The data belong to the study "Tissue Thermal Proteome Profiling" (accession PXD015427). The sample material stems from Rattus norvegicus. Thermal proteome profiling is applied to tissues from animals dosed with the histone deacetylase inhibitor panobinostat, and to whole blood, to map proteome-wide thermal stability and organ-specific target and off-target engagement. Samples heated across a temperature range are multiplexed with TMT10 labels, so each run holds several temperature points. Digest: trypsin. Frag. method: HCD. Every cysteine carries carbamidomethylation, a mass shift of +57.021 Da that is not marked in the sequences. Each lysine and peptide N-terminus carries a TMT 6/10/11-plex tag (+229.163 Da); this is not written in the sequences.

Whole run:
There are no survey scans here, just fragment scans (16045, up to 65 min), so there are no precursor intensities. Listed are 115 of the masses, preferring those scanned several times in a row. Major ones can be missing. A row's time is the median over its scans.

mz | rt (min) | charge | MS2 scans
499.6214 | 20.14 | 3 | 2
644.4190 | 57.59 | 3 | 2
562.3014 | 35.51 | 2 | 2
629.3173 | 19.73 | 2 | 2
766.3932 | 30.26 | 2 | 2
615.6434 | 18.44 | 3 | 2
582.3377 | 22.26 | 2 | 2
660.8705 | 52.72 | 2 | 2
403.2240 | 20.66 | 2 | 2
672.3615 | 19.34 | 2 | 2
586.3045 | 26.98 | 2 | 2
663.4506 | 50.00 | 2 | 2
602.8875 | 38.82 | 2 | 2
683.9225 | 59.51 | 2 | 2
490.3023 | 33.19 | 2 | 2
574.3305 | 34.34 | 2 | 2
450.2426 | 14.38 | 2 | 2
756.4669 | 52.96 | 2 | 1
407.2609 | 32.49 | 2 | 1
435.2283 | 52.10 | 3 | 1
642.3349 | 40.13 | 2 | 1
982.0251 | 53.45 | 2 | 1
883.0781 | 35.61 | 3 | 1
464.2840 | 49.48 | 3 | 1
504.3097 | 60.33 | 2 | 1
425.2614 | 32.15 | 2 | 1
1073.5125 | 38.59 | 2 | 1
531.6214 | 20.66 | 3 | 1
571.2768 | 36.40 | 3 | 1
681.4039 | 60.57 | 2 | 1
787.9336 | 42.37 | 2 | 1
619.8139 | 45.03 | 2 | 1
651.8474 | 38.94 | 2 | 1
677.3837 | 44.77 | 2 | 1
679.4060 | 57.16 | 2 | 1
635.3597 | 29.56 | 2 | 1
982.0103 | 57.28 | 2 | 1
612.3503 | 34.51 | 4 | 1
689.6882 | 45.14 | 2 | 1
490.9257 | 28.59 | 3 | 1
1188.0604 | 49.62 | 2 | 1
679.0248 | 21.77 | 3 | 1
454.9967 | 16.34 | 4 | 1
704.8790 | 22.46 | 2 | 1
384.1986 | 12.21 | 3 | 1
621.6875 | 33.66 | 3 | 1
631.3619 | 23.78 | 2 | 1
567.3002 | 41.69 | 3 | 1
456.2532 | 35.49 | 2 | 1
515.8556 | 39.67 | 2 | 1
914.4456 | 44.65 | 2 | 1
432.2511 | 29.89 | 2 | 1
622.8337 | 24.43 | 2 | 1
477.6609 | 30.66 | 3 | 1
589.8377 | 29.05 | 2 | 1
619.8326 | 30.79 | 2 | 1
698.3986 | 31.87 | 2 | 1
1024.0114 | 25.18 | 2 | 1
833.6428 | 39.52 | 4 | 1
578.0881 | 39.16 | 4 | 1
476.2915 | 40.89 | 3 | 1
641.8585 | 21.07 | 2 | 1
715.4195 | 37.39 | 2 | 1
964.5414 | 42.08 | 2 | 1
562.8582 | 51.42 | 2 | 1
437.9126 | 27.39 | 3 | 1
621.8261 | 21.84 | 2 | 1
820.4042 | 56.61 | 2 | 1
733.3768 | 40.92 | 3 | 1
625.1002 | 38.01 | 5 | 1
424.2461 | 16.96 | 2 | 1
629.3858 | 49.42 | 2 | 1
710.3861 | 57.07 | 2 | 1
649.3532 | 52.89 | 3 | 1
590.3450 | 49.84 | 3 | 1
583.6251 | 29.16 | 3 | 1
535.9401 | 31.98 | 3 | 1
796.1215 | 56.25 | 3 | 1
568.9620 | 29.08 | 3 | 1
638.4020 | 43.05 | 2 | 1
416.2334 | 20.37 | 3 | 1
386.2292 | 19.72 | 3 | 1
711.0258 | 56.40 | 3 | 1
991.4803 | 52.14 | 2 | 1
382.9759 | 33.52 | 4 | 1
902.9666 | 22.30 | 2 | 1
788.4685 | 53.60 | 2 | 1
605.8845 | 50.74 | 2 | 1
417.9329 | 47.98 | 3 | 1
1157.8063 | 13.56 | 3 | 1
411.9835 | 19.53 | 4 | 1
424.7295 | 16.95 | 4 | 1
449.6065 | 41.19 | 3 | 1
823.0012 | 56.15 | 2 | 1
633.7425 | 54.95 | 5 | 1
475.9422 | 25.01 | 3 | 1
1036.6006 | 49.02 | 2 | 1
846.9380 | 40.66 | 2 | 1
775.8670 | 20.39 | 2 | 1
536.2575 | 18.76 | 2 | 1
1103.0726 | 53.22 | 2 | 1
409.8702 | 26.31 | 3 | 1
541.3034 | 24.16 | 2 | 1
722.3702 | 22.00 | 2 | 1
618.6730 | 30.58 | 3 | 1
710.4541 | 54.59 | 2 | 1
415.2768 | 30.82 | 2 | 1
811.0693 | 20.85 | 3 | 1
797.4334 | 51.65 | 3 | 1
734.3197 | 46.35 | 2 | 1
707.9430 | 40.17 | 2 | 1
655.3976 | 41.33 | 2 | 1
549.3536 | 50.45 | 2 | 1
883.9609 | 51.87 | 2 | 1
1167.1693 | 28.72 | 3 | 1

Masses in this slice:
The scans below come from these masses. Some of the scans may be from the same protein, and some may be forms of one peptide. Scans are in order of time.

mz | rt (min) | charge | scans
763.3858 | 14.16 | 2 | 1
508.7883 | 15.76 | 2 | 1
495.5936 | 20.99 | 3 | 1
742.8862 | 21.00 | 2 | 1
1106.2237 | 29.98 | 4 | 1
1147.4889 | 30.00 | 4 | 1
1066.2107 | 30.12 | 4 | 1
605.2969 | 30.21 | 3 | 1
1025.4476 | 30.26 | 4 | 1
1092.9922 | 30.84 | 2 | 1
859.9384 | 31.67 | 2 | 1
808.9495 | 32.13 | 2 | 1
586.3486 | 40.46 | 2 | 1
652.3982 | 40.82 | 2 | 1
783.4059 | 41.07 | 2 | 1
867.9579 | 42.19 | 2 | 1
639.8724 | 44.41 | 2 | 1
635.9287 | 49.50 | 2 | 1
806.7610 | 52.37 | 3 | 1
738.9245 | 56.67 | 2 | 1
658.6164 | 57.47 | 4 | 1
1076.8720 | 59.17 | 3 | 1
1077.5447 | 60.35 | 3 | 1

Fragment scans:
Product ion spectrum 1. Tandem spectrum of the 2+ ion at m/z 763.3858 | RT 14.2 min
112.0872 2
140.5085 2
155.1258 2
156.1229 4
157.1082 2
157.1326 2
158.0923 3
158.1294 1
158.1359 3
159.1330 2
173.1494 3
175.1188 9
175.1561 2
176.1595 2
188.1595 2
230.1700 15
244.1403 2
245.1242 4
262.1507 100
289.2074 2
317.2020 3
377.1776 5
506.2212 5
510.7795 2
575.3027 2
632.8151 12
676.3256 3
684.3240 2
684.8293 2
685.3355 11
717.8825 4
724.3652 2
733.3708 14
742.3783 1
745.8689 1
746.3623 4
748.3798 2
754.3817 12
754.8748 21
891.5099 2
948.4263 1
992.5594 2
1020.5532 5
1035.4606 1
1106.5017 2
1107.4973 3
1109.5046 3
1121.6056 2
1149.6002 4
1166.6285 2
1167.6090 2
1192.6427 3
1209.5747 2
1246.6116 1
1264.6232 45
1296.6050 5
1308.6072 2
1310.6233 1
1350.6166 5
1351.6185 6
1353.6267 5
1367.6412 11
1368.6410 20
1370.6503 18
Possible sequences:
1. SGCKEEDSR (0.99)
Protein: Alpha-1-inhibitor 3 (A1i3, P14046)
Peak annotations: immonium R-17 (112.0872); y1-18 (157.1082); y1-17 (158.0923); y1 (175.1188); intact tag (230.1700); y2-18 (244.1403); y2-17 (245.1242); y2 (262.1507); a1 (289.2074); b1 (317.2020); y3 (377.1776); y4 (506.2212); b5(2+) (510.7795); b6(2+) (575.3027); b7(2+) (632.8151); b8(2+) (676.3256); precursor-18(2+) (754.3817); precursor-17(2+) (754.8748); b4 (891.5099); a5 (992.5594); b5 (1020.5532); a6 (1121.6056); b6 (1149.6002); y8 (1209.5747); b7-18 (1246.6116); b7 (1264.6232)

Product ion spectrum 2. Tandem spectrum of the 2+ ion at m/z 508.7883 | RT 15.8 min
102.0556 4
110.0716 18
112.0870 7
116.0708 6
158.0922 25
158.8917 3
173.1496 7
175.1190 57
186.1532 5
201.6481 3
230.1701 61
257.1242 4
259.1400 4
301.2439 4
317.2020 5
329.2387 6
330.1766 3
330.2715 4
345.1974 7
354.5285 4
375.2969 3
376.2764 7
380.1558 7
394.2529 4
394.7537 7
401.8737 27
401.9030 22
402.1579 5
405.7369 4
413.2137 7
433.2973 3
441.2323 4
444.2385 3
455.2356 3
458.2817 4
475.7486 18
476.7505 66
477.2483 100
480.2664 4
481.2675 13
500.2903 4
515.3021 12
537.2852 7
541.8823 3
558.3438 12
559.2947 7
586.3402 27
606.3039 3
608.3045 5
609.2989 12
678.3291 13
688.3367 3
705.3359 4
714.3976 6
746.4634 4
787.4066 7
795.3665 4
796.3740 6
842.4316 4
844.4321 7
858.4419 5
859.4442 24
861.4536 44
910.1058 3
Possible sequences:
1. VEGAQQR (0.95)
Protein: Tmem9 protein (Tmem9, A6ICH5)
Peak annotations: immonium E (102.0556); immonium R-17 (112.0870); y1-17 (158.0922); y1 (175.1190); intact tag (230.1701); a1 (301.2439); b1 (329.2387); b2 (458.2817); b3 (515.3021); a4 (558.3438); y5 (559.2947); b4 (586.3402); y6 (688.3367); b5 (714.3976)

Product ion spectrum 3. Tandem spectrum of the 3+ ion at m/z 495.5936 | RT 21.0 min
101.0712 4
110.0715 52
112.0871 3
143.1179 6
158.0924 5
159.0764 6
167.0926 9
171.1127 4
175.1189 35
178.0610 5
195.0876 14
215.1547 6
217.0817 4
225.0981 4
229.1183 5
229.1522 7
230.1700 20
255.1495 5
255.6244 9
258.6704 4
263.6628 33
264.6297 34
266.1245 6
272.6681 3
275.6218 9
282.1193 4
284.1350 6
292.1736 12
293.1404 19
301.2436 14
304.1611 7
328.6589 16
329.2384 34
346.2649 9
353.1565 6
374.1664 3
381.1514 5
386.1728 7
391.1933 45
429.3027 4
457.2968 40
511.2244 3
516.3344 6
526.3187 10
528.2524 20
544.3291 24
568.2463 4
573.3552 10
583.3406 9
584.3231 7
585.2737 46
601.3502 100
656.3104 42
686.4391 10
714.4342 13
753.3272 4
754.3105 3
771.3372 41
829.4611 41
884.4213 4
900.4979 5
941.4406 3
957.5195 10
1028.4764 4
Possible sequences:
1. VQSGLDAGHSER (0.99)
Protein: Alpha-crystallin A chain (Cryaa, P24623)
Peak annotations: immonium Q (101.0712); immonium H (110.0715); immonium R-17 (112.0871); internal GL-28 (143.1179); y1-17 (158.0924); internal GH-28 (167.0926); internal GL (171.1127); y1 (175.1189); internal GH (195.0876); internal SE (217.0817); internal HS (225.0981); internal LD (229.1183); intact tag (230.1700); y4-18(2+) (255.6244); y4(2+) (264.6297); internal AGH (266.1245); internal GHS (282.1193); y5-18(2+) (284.1350); y5(2+) (293.1404); a1 (301.2436); y2 (304.1611); y6(2+) (328.6589); b1 (329.2384); internal AGHS (353.1565); y3-17 (374.1664); internal DAGH (381.1514); y7(2+) (386.1728); y3 (391.1933); a2 (429.3027); b2 (457.2968); y4-17 (511.2244); a3 (516.3344); b3-18 (526.3187); y4 (528.2524); b3 (544.3291); y5-17 (568.2463); a4 (573.3552); b4-18 (583.3406); b4-17 (584.3231); y5 (585.2737); b4 (601.3502); y6 (656.3104); a5 (686.4391); b5 (714.4342); y7-18 (753.3272); y7-17 (754.3105); y7 (771.3372); b6 (829.4611); y8 (884.4213); b7 (900.4979); y9 (941.4406); b8 (957.5195); y10 (1028.4764)

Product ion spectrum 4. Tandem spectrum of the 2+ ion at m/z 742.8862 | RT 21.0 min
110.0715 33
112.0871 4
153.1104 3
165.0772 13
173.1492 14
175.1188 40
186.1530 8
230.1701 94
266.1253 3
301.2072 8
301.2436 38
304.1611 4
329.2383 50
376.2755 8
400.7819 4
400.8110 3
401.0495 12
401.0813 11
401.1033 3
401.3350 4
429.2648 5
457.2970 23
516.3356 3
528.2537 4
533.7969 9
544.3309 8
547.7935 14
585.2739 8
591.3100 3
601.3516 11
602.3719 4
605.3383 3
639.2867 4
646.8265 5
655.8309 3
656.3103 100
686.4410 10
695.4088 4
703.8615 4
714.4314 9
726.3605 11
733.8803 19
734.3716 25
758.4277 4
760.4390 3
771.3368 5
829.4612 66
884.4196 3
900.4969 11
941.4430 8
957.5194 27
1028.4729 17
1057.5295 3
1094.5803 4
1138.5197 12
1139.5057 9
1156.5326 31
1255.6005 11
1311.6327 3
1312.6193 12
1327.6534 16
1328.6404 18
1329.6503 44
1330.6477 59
Same neutral mass as scan 3, in a different charge state and at about the same time. The peaks in common include that scan's y2, y4, y5, y6, y7, y8, y9 and y10.
Possible sequences:
1. VQSGLDAGHSER (0.99)
Protein: Alpha-crystallin A chain (Cryaa, P24623)
Peak annotations: immonium H (110.0715); immonium R-17 (112.0871); y1 (175.1188); intact tag (230.1701); internal AGH (266.1253); a1 (301.2436); y2 (304.1611); b1 (329.2383); b2 (457.2970); a3 (516.3356); y4 (528.2537); b3 (544.3309); b9(2+) (547.7935); y5 (585.2739); b10(2+) (591.3100); b4 (601.3516); y6-17 (639.2867); b11-18(2+) (646.8265); b11(2+) (655.8309); y6 (656.3103); a5 (686.4410); b5 (714.4314); precursor-18(2+) (733.8803); precursor-17(2+) (734.3716); y7 (771.3368); b6 (829.4612); y8 (884.4196); b7 (900.4969); y9 (941.4430); b8 (957.5194); y10 (1028.4729); b9 (1094.5803); y11-18 (1138.5197); y11-17 (1139.5057); y11 (1156.5326)

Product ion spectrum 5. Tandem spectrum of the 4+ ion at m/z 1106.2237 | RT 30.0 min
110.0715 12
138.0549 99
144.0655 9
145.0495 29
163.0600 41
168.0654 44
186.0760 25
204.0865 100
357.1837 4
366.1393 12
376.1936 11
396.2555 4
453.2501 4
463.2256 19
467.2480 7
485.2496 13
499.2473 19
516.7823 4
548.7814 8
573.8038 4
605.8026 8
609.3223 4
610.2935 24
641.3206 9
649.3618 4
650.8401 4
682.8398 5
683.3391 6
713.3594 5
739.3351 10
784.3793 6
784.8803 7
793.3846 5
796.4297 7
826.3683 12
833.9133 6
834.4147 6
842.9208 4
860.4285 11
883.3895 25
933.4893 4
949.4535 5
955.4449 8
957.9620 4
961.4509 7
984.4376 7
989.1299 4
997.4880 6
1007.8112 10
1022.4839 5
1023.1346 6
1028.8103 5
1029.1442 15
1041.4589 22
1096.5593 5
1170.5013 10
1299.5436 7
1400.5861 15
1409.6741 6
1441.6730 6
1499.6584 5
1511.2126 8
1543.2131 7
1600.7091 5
Possible sequences: unidentified

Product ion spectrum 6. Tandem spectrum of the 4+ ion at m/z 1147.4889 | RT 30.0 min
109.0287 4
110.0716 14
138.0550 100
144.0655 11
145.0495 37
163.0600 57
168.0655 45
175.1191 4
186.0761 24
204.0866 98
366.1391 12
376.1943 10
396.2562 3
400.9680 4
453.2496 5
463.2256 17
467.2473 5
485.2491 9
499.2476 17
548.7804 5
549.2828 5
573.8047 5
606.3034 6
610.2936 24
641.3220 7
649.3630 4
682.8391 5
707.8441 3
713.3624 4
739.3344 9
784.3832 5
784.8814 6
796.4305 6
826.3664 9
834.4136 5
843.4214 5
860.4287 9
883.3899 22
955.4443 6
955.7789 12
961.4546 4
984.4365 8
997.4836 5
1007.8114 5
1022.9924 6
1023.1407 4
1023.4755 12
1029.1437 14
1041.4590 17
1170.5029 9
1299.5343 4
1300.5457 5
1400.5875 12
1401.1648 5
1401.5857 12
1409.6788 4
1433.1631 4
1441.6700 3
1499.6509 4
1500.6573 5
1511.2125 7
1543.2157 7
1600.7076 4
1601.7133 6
Possible sequences: not identified

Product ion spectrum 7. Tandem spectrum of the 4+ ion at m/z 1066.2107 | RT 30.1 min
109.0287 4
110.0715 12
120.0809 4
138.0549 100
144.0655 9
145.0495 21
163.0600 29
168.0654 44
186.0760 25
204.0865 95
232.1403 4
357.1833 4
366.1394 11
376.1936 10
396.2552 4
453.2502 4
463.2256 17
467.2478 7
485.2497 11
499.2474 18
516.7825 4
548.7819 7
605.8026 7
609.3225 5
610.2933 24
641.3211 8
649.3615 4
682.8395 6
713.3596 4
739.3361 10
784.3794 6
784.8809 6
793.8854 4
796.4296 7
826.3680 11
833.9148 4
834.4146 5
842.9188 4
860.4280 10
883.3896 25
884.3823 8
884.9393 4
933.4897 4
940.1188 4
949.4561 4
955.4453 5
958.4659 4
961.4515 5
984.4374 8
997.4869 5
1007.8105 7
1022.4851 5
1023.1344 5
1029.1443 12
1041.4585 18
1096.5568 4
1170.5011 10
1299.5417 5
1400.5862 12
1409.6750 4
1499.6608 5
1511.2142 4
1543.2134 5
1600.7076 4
Possible sequences: not identified

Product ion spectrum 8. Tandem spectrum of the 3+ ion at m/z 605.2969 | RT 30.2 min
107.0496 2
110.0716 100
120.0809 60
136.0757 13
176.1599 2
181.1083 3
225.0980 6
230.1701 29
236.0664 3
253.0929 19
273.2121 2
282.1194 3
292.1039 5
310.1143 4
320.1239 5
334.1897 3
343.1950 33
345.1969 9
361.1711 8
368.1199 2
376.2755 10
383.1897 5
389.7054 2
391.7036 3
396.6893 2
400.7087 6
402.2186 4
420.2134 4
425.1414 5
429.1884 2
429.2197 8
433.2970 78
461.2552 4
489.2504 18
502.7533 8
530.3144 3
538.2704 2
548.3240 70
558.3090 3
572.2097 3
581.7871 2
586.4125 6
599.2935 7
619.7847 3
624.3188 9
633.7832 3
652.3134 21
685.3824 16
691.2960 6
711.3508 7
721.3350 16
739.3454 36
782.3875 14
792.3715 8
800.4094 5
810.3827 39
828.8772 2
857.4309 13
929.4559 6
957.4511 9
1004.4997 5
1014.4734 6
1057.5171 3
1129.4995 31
Possible sequences:
1. DGSYSAFGDHDGK (0.99)
Protein: a variant or close relative of Alpha-1-inhibitor 3 (A1i3, P14046)
Peak annotations: immonium H (110.0716); immonium F (120.0809); immonium Y (136.0757); internal DH-28 (225.0980); intact tag (230.1701); internal DH (253.0929); internal GDH (310.1143); internal FGD (320.1239); y4-18(2+) (334.1897); y4(2+) (343.1950); b1 (345.1969); internal DHD (368.1199); y1 (376.2755); y5-18(2+) (391.7036); y5(2+) (400.7087); b2 (402.2186); y6-18(2+) (420.2134); internal GDHD (425.1414); y6(2+) (429.2197); y2 (433.2970); a3 (461.2552); b3 (489.2504); y7(2+) (502.7533); y3-18 (530.3144); y8(2+) (538.2704); y3 (548.3240); y9(2+) (581.7871); precursor-18(3+) (599.2935); a4 (624.3188); b10(2+) (633.7832); b4 (652.3134); y4 (685.3824); b11(2+) (691.2960); a5 (711.3508); b5-18 (721.3350); b5 (739.3454); a6 (782.3875); b6-18 (792.3715); y5 (800.4094); b6 (810.3827); y6 (857.4309); a7 (929.4559); b7 (957.4511); y7 (1004.4997); b8 (1014.4734); y8-18 (1057.5171); b9 (1129.4995)

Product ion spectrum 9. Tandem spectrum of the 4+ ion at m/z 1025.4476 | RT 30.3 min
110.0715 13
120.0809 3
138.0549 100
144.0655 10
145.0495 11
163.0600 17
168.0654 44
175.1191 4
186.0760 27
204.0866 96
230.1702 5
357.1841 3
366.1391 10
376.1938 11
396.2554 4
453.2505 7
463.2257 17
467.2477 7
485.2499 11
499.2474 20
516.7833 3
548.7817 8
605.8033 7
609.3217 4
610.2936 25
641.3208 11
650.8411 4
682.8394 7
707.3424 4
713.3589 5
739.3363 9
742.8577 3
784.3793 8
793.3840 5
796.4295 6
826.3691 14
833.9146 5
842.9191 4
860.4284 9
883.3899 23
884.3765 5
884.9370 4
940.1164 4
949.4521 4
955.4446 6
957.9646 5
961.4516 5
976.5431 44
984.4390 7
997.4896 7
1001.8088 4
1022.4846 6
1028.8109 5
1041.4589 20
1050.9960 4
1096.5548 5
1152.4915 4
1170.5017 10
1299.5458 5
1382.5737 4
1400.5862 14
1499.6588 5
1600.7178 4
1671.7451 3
Possible sequences: unassigned

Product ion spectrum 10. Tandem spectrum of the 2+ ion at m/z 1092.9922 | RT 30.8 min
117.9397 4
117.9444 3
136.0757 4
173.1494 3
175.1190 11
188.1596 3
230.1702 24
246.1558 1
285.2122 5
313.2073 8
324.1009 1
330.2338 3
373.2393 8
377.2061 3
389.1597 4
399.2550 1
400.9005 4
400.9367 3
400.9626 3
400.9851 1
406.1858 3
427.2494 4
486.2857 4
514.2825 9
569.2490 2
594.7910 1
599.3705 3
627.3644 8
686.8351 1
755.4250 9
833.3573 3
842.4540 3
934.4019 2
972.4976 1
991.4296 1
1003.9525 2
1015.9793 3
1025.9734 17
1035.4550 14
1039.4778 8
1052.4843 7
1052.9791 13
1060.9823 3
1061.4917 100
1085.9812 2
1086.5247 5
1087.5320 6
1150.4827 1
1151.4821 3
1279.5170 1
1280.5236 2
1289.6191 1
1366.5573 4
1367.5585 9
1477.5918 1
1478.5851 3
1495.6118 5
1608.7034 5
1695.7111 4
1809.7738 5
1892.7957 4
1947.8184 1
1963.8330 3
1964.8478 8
Possible sequences:
1. M[Oxidation]NSLQSEDTTTYYCAR (0.90)
Protein: Ig-like domain-containing protein (A0ABK0LCG6)
Peak annotations: immonium Y (136.0757); y1 (175.1190); intact tag (230.1702); y2 (246.1558); b1 (377.2061); y3-17 (389.1597); y3 (406.1858); b2-64 (427.2494); b3-64 (514.2825); y4 (569.2490); b4-64 (627.3644); b5-64 (755.4250); y6 (833.3573); b6-64 (842.4540); y7 (934.4019); y8 (1035.4550); b8-64 (1086.5247); b8-64 M+1 (1087.5320); y9 (1150.4827); y10 (1279.5170); y10 M+1 (1280.5236); y11 (1366.5573); y12-17 (1477.5918)

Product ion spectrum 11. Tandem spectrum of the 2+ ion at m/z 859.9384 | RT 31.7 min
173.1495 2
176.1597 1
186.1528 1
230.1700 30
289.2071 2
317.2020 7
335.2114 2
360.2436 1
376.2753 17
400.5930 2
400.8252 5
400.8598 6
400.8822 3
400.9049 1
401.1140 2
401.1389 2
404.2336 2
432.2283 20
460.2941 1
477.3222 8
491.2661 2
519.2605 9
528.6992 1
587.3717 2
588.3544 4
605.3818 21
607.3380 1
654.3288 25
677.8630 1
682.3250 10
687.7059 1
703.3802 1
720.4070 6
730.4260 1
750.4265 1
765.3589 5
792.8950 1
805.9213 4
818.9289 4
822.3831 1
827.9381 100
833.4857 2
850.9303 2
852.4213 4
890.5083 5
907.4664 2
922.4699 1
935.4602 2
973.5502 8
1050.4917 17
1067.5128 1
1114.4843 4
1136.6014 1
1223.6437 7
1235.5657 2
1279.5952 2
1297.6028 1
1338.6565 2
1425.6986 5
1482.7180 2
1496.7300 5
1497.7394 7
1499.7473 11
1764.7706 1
Possible sequences:
1. SDSYM[Oxidation]GLDQTK (0.99)
Protein: SEC63 homolog, protein translocation regulator (Sec63, A0A8I5ZYJ9)
Peak annotations: intact tag (230.1700); a1 (289.2071); b1 (317.2020); y1 (376.2753); a2 (404.2336); b2 (432.2283); y2-17 (460.2941); y2 (477.3222); a3 (491.2661); b3 (519.2605); y3-18 (587.3717); y3-17 (588.3544); y3 (605.3818); a4 (654.3288); b4 (682.3250); y4-17 (703.3802); y4 (720.4070); b5-64 (765.3589); b6-64 (822.3831); precursor-64(2+) (827.9381); y5 (833.4857); precursor-18(2+) (850.9303); y6 (890.5083); b7-64 (935.4602); y7-64 (973.5502); b8-64 (1050.4917); b8 (1114.4843); y9-64 (1223.6437); b10-64 (1279.5952)

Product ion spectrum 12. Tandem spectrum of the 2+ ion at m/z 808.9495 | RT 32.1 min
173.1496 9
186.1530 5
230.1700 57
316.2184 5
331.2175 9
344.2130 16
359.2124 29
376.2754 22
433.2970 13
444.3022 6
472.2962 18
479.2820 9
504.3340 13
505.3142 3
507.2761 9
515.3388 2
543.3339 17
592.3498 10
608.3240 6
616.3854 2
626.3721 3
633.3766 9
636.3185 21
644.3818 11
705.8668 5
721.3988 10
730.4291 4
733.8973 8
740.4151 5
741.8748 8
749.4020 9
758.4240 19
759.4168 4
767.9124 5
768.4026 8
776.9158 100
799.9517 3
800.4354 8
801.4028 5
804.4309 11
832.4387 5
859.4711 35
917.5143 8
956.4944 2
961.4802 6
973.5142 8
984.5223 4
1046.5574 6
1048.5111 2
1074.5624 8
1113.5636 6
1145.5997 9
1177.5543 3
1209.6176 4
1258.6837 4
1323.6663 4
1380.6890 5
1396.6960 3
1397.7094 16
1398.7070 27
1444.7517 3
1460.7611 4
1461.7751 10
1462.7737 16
Possible sequences:
1. EIATNPEEAGK (0.99)
Protein: Rho GTPase activating protein 25 (Arhgap25, D3ZGL1)
Peak annotations: intact tag (230.1700); a1 (331.2175); b1 (359.2124); y1 (376.2754); y2 (433.2970); a2 (444.3022); b2 (472.2962); y3 (504.3340); a3 (515.3388); b3 (543.3339); a4 (616.3854); b4-18 (626.3721); y4 (633.3766); b4 (644.3818); a5 (730.4291); b5-18 (740.4151); b5 (758.4240); precursor-17(2+) (800.4354); y6 (859.4711); y7-17 (956.4944); y7 (973.5142); b7 (984.5223); y8 (1074.5624); b8 (1113.5636); y9 (1145.5997); y10 (1258.6837)

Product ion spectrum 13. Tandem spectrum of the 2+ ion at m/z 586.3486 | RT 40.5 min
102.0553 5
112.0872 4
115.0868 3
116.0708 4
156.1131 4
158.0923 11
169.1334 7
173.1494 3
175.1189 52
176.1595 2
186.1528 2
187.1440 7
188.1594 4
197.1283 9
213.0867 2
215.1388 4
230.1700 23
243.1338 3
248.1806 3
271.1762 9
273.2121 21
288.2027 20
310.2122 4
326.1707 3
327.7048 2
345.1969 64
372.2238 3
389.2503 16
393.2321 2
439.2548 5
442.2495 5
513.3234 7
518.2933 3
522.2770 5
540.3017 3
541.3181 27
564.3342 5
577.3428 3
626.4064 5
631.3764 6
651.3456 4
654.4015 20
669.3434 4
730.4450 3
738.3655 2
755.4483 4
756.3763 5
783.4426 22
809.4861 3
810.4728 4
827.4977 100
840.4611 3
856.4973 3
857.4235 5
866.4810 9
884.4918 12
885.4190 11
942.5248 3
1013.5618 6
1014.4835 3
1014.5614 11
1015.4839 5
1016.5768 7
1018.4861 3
Possible sequences:
1. DPVIETIR (0.99)
Protein: Alpha-1-inhibitor 3 (A1i3, P14046) (or a close relative)
Peak annotations: immonium E (102.0553); immonium R-17 (112.0872); y1-17 (158.0923); internal PV-28 (169.1334); y1 (175.1189); internal TI-28 (187.1440); internal PV (197.1283); internal TI (215.1388); intact tag (230.1700); internal IE (243.1338); y2-17 (271.1762); y2 (288.2027); internal PVI (310.2122); b1 (345.1969); y3-17 (372.2238); y3 (389.2503); internal PVIE (439.2548); b2 (442.2495); a3 (513.3234); y4 (518.2933); internal PVIET (540.3017); b3 (541.3181); precursor-18(2+) (577.3428); a4 (626.4064); y5 (631.3764); b4 (654.4015); y6 (730.4450); a5 (755.4483); b5 (783.4426); y7-18 (809.4861); y7-17 (810.4728); y7 (827.4977); a6 (856.4973); b6-18 (866.4810); b6 (884.4918)
Probable co-eluting peptide: YEFSEIR, charge 2, m/z 586.81; its peaks: b2 (522.2770); y5 (651.3456); b3 (669.3434); b4 (756.3763); b5 (885.4190)

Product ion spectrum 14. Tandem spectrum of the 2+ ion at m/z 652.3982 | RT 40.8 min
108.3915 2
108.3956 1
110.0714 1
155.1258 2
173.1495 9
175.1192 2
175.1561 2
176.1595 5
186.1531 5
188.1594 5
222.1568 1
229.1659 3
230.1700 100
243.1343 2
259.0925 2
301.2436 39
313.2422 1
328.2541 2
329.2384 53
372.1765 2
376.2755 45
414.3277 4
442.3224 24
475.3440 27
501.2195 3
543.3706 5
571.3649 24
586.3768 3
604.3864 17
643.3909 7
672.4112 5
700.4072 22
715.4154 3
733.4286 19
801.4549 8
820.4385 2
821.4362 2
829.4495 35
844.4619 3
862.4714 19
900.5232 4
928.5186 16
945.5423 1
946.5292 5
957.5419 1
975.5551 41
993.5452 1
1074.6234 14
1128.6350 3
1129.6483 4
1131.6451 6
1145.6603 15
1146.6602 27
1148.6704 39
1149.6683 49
Possible sequences:
1. VLEEEVK (0.99)
Protein: Rho GTPase activating protein 25 (Arhgap25, D3ZGL1)
Peak annotations: intact tag (230.1700); internal LE (243.1343); internal EE (259.0925); a1 (301.2436); b1 (329.2384); internal LEE (372.1765); y1 (376.2755); a2 (414.3277); b2 (442.3224); y2 (475.3440); internal LEEE (501.2195); a3 (543.3706); b3 (571.3649); y3-18 (586.3768); y3 (604.3864); precursor-18(2+) (643.3909); a4 (672.4112); b4 (700.4072); y4-18 (715.4154); y4 (733.4286); a5 (801.4549); b5 (829.4495); y5-18 (844.4619); y5 (862.4714); a6 (900.5232); b6 (928.5186); y6-18 (957.5419); y6 (975.5551)

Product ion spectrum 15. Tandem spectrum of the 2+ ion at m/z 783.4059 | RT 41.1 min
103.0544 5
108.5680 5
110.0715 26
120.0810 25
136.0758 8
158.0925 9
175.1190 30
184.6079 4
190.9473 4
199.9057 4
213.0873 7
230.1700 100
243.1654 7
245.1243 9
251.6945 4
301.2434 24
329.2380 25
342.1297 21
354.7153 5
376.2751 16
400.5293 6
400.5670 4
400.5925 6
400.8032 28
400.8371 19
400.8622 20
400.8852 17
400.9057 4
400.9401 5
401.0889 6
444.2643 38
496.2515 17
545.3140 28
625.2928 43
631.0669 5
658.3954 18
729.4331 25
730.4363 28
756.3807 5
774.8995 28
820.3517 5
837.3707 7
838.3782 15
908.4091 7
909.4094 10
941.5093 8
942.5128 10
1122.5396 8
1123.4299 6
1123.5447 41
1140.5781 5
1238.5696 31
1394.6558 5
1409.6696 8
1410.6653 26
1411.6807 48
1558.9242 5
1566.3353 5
Possible sequences:
1. VDTIAPDESFSR (0.99)
Protein: Ephrin type-B receptor 3 (Ephb3, A6JS76)
Peak annotations: immonium F (120.0810); y1-17 (158.0925); y1 (175.1190); intact tag (230.1700); y2-17 (245.1243); a1 (301.2434); b1 (329.2380); internal PDE (342.1297); b2 (444.2643); y4 (496.2515); b3 (545.3140); y5 (625.2928); b4 (658.3954); b5 (729.4331); y7-17 (820.3517); y7 (837.3707); y8 (908.4091); b7 (941.5093); y10 (1122.5396)

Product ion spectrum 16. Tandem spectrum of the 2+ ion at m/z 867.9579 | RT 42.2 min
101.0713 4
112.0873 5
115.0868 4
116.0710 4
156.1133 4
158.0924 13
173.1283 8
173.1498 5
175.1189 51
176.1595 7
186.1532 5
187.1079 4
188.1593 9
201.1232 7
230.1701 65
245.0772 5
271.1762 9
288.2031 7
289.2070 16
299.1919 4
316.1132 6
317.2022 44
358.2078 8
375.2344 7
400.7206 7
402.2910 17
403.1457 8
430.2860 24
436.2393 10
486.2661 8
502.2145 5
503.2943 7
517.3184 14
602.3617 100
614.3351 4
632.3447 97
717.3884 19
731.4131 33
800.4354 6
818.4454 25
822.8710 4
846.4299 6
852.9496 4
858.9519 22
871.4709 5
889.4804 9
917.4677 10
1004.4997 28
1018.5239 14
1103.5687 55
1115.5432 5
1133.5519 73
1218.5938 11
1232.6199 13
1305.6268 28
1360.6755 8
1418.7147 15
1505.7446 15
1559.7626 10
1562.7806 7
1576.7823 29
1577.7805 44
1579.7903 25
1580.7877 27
Possible sequences:
1. SLSDVSAEDVQSLR (0.99)
Protein: LIM domain 7 (Lmo7, A0ABK0LP56)
Peak annotations: immonium Q (101.0713); immonium R-17 (112.0873); y1-17 (158.0924); internal LS-28 (173.1283); y1 (175.1189); internal VS (187.1079); internal LS (201.1232); intact tag (230.1701); internal ED (245.0772); y2-17 (271.1762); y2 (288.2031); a1 (289.2070); internal AED (316.1132); b1 (317.2022); y3-17 (358.2078); y3 (375.2344); a2 (402.2910); internal SAED (403.1457); b2 (430.2860); y4-17 (486.2661); y4 (503.2943); b3 (517.3184); y5 (602.3617); b4-18 (614.3351); b4 (632.3447); y6 (717.3884); b5 (731.4131); b6-18 (800.4354); b6 (818.4454); y7 (846.4299); precursor-18(2+) (858.9519); b7-18 (871.4709); b7 (889.4804); y8 (917.4677); y9 (1004.4997); b8 (1018.5239); y10 (1103.5687); b9-18 (1115.5432); b9 (1133.5519); y11 (1218.5938); b10 (1232.6199); y12 (1305.6268); b11 (1360.6755); y13 (1418.7147)

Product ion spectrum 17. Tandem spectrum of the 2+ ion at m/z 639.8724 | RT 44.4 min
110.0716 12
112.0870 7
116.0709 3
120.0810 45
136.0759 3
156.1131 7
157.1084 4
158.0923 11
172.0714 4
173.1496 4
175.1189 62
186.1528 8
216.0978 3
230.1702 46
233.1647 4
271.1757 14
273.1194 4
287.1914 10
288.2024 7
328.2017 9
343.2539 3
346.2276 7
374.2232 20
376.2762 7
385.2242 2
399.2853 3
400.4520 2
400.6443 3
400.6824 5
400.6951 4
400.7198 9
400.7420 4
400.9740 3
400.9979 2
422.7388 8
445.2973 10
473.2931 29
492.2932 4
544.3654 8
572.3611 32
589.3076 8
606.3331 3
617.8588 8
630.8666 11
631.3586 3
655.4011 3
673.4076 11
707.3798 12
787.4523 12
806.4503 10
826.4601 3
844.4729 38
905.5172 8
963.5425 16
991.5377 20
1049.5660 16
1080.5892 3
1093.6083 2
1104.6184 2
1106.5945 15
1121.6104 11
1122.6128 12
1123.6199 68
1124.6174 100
Possible sequences:
1. GSVVTNGFLR (0.99)
Protein: Trifunctional purine biosynthetic protein adenosine-3 (Gart, A6JLG8)
Peak annotations: immonium R-17 (112.0870); immonium F (120.0810); y1-18 (157.1084); y1-17 (158.0923); internal NG (172.0714); y1 (175.1189); internal TN (216.0978); intact tag (230.1702); y2-17 (271.1757); internal TNG (273.1194); b1 (287.1914); y2 (288.2024); a2 (346.2276); b2 (374.2232); a3 (445.2973); b3 (473.2931); y4 (492.2932); a4 (544.3654); b4 (572.3611); y5-17 (589.3076); y5 (606.3331); precursor-18(2+) (630.8666); precursor-17(2+) (631.3586); b5-18 (655.4011); b5 (673.4076); y6 (707.3798); b6 (787.4523); y7 (806.4503); b7-18 (826.4601); b7 (844.4729); y8 (905.5172); a8 (963.5425); b8 (991.5377); b9 (1104.6184)

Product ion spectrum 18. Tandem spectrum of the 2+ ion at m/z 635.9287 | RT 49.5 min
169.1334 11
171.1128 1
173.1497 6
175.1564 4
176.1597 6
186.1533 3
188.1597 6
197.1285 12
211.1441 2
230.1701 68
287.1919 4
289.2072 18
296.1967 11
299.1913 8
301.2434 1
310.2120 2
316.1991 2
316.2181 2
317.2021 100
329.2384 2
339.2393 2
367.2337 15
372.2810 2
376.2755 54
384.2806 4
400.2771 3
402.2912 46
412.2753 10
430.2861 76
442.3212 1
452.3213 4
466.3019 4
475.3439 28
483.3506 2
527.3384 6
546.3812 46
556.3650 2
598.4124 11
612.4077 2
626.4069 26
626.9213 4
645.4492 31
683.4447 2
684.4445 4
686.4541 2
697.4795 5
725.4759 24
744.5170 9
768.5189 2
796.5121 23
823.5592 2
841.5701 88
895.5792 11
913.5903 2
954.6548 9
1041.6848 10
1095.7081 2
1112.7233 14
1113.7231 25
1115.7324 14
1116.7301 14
Possible sequences:
1. SLPVVAVK (0.99)
Protein: Alpha-1-inhibitor 3 (A1i3, P14046)
Peak annotations: internal PV-28 (169.1334); internal VA (171.1128); internal PV (197.1285); internal LP (211.1441); intact tag (230.1701); a1 (289.2072); internal PVV (296.1967); internal LPV (310.2120); b1 (317.2021); internal PVVA (367.2337); y1 (376.2755); a2 (402.2912); b2-18 (412.2753); b2 (430.2861); internal PVVAV (466.3019); y2 (475.3439); b3 (527.3384); y3 (546.3812); a4 (598.4124); b4 (626.4069); precursor-18(2+) (626.9213); y4 (645.4492); a5 (697.4795); b5 (725.4759); y5 (744.5170); a6 (768.5189); b6 (796.5121); y6 (841.5701); b7 (895.5792); y7 (954.6548)

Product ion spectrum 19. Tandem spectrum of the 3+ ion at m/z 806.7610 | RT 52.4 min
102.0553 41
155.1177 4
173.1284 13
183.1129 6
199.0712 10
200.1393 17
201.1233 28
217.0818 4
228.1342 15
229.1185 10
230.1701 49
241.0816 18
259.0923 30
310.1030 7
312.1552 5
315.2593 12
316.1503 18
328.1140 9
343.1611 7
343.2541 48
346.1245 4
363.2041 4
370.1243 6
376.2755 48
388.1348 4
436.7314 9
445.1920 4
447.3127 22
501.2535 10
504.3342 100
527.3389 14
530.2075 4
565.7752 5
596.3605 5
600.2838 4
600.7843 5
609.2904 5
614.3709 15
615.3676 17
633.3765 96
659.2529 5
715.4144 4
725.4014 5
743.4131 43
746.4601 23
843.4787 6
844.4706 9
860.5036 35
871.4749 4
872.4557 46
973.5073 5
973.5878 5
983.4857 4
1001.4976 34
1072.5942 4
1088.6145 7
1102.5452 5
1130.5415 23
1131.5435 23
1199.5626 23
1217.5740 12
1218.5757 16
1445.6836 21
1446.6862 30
Possible sequences:
1. LPSSEEEESLDINIEGAK (0.99)
Protein: Alpha-1-inhibitor 3 (A1i3, P14046) (or a close relative)
Peak annotations: immonium E (102.0553); internal SL-28 (173.1284); internal SL-18 (183.1129); internal SE-18 (199.0712); internal IN-28 (200.1393); internal SL (201.1233); internal SE (217.0818); internal IN (228.1342); internal LD (229.1185); intact tag (230.1701); internal EE-18 (241.0816); internal EE (259.0923); a1 (315.2593); internal SLD (316.1503); internal SEE-18 (328.1140); internal DIN (343.1611); b1 (343.2541); internal SEE (346.1245); internal EEE-18 (370.1243); y1 (376.2755); internal EEE (388.1348); internal ESLD (445.1920); y2 (447.3127); y3 (504.3342); b3 (527.3389); internal PSSEE (530.2075); b4-18 (596.3605); b4 (614.3709); y4-18 (615.3676); y4 (633.3765); internal PSSEEE (659.2529); a5 (715.4144); b5-18 (725.4014); b5 (743.4131); y5 (746.4601); y6-17 (843.4787); y6 (860.5036); b6 (872.4557); a7 (973.5073); y7 (973.5878); b7-18 (983.4857); b7 (1001.4976); y8 (1088.6145); a8 (1102.5452); b8 (1130.5415); b8 M+1 (1131.5435); b9-18 (1199.5626); b9 (1217.5740); b9 M+1 (1218.5757); b11 (1445.6836); b11 M+1 (1446.6862)

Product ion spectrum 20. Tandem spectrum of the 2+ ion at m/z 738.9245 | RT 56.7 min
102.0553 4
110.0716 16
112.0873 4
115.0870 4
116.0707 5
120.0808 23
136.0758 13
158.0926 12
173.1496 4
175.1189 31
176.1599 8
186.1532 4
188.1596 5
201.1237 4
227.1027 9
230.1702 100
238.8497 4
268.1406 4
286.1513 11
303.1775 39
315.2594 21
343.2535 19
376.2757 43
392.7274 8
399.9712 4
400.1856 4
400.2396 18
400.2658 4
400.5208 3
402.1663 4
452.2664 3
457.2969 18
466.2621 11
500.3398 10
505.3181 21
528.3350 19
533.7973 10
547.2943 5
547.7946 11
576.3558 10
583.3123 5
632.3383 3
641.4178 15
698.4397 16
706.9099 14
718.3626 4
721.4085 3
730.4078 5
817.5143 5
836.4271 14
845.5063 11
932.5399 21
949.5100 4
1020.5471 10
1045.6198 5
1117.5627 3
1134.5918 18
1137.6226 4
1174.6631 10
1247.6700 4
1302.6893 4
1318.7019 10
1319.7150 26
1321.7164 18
Possible sequences:
1. LNALGFSLEQR (0.99)
Protein: Cytospin-A (Specc1l, Q2KN99)
Peak annotations: immonium E (102.0553); immonium R-17 (112.0873); immonium F (120.0808); y1-17 (158.0926); y1 (175.1189); internal SL (201.1237); intact tag (230.1702); y2-17 (286.1513); y2 (303.1775); a1 (315.2594); b1 (343.2535); b2 (457.2969); a3 (500.3398); b3 (528.3350); y5 (632.3383); b4 (641.4178); b5 (698.4397); precursor-17(2+) (730.4078); a6 (817.5143); y7 (836.4271); b6 (845.5063); b7 (932.5399); y8 (949.5100); y9 (1020.5471); b8 (1045.6198); y10-17 (1117.5627); y10 (1134.5918); b9 (1174.6631)

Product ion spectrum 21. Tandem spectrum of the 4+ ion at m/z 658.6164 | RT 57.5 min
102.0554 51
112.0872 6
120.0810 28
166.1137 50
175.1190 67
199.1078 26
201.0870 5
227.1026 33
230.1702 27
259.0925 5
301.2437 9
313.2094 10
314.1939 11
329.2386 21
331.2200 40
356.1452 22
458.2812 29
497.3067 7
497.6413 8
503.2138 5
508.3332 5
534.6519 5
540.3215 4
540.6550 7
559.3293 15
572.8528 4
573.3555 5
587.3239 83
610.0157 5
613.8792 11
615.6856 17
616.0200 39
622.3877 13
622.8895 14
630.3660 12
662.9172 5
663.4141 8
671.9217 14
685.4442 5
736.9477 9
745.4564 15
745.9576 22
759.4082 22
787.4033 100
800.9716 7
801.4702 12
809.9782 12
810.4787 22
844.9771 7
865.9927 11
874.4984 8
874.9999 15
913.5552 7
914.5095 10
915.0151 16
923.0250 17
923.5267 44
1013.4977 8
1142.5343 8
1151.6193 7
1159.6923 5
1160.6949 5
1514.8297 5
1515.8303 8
Possible sequences:
1. VEEAEPEEFVVEKVLDRR (0.99)
Protein: Chromobox 3 (Cbx3, Q5RJK5)
Peak annotations: immonium E (102.0554); immonium R-17 (112.0872); immonium F (120.0810); y2(2+) (166.1137); y1 (175.1190); internal EP-28 (199.1078); internal EA (201.0870); internal EP (227.1026); intact tag (230.1702); internal EE (259.0925); a1 (301.2437); y2-18 (313.2094); y2-17 (314.1939); b1 (329.2386); y2 (331.2200); internal EPE (356.1452); b2 (458.2812); y10(3+) (497.3067); y10(3+) M+1 (497.6413); internal PEEF (503.2138); y6(2+) (508.3332); y11(3+) (540.3215); y11(3+) M+1 (540.6550); y4 (559.3293); y7(2+) (572.8528); y7(2+) M+1 (573.3555); b3 (587.3239); y8-17(2+) (613.8792); y13(3+) (615.6856); y8(2+) (622.3877); y8(2+) M+1 (622.8895); y9-18(2+) (662.9172); y9-17(2+) (663.4141); y9(2+) (671.9217); internal VVEK (685.4442); y10-17(2+) (736.9477); y10(2+) (745.4564); y10(2+) M+1 (745.9576); a5 (759.4082); b5 (787.4033); y11-18(2+) (800.9716); y11-17(2+) (801.4702); y11(2+) (809.9782); y11(2+) M+1 (810.4787); y12-17(2+) (865.9927); y12(2+) (874.4984); y12(2+) M+1 (874.9999); y13-17(2+) (914.5095); y13-17(2+) M+1 (915.0151); y13(2+) (923.0250); b7 (1013.4977); b8 (1142.5343)

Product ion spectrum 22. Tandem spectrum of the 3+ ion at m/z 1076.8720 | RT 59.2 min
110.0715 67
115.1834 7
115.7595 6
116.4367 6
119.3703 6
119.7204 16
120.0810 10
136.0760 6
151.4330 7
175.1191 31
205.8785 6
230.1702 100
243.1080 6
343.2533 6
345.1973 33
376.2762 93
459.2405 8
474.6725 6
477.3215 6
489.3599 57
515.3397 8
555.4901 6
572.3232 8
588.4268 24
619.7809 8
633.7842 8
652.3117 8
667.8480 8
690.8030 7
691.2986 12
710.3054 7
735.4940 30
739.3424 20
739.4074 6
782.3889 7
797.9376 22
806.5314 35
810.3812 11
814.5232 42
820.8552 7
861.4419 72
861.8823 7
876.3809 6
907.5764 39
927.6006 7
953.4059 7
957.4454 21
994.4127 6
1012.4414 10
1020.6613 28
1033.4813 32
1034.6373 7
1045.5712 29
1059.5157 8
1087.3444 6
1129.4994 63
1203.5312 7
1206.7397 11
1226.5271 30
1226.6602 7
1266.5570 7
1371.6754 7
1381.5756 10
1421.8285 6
Possible sequences:
1. DGSYSAFGDHNGQGQGNTWLTAFVLK (0.99)
Protein: Alpha-1-inhibitor 3 (A1i3, P14046) (or a close relative)
Peak annotations: immonium H (110.0715); immonium F (120.0810); immonium Y (136.0760); intact tag (230.1702); internal GQG (243.1080); b1 (345.1973); y1 (376.2762); y2 (489.3599); y3 (588.4268); b10(2+) (633.7842); b4 (652.3117); b11(2+) (690.8030); b11(2+) M+1 (691.2986); b12-18(2+) (710.3054); y4 (735.4940); b5 (739.3424); a6 (782.3889); y5 (806.5314); b6 (810.3812); y6 (907.5764); b7 (957.4454); y7 (1020.6613); b9 (1129.4994); b21-17(2+) (1203.5312); y8 (1206.7397); b10 (1266.5570); y10 (1421.8285)

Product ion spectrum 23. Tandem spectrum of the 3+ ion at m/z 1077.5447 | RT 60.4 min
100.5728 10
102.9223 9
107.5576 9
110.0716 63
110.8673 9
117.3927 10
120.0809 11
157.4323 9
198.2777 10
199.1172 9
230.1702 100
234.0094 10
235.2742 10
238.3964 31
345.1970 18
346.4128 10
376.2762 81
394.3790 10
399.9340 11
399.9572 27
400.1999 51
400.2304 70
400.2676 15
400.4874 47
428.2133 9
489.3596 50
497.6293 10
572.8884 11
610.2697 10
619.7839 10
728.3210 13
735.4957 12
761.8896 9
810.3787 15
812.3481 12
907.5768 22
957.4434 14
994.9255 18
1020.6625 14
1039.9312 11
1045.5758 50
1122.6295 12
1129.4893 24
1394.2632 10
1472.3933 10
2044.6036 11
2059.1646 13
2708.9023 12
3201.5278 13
Possible sequences:
1. DGSYSAFGDHN[Deamidated]GQGQGNTWLTAFVLK as its M+1 isotope (0.50)
2. DGSYSAFGDHNGQGQGNTWLTAFVLK as its M+2 isotope (0.40)
A deamidated peptide is hard to tell from a heavier isotope of the unmodified one.
Protein: Alpha-1-inhibitor 3 (A1i3, P14046) (or a close relative)
Peak annotations for the leading candidate: immonium H (110.0716); immonium F (120.0809); intact tag (230.1702); b1 (345.1970); y1 (376.2762); y2 (489.3596); y4 (735.4957); b6 (810.3787); b14(2+) (812.3481); y6 (907.5768); b7 (957.4434); y7 (1020.6625); b9 (1129.4893)

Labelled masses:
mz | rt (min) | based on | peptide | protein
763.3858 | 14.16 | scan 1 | SGCKEEDSR | A1i3
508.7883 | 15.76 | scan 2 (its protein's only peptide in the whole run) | VEGAQQR | Tmem9 (rests on one peptide)
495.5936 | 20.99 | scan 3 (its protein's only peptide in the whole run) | VQSGLDAGHSER | Cryaa (rests on one peptide)
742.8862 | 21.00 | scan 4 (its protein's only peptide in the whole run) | VQSGLDAGHSER | Cryaa (rests on one peptide)
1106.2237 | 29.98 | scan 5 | unknown | -
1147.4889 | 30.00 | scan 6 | unknown | -
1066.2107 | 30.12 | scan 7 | unknown | -
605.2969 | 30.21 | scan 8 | DGSYSAFGDHDGK | a variant or close relative of A1i3
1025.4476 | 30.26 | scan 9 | unknown | -
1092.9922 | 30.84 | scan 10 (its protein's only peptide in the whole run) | M[Oxidation]NSLQSEDTTTYYCAR | Ig-like domain-containing protein (A0ABK0LCG6) (rests on one peptide)
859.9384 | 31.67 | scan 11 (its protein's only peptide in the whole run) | SDSYM[Oxidation]GLDQTK | Sec63 (rests on one peptide)
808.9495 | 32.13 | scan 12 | EIATNPEEAGK | Arhgap25
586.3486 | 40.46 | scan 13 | DPVIETIR | A1i3 (or a close relative)
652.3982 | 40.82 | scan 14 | VLEEEVK | Arhgap25
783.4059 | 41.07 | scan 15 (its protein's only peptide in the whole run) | VDTIAPDESFSR | Ephb3 (rests on one peptide)
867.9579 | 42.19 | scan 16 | SLSDVSAEDVQSLR | Lmo7
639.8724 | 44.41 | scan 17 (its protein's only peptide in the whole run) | GSVVTNGFLR | Gart (rests on one peptide)
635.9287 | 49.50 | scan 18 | SLPVVAVK | A1i3
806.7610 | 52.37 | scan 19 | LPSSEEEESLDINIEGAK | A1i3 (or a close relative)
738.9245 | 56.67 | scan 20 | LNALGFSLEQR | Specc1l
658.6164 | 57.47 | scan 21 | VEEAEPEEFVVEKVLDRR | Cbx3
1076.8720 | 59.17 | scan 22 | DGSYSAFGDHNGQGQGNTWLTAFVLK | A1i3 (or a close relative)
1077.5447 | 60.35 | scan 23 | DGSYSAFGDHN[Deamidated]GQGQGNTWLTAFVLK as its M+1 isotope (uncertain) | A1i3 (or a close relative)

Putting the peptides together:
- Scans 1, 8, 13, 18, 19, 22 and 23: 6 peptides of Alpha-1-inhibitor 3 (A1i3, P14046) or of its close relatives.
- Scans 12 and 14: 2 peptides of Rho GTPase activating protein 25 (Arhgap25, D3ZGL1). These scans cover residues 99-109 and 627-633 of its 648 residues.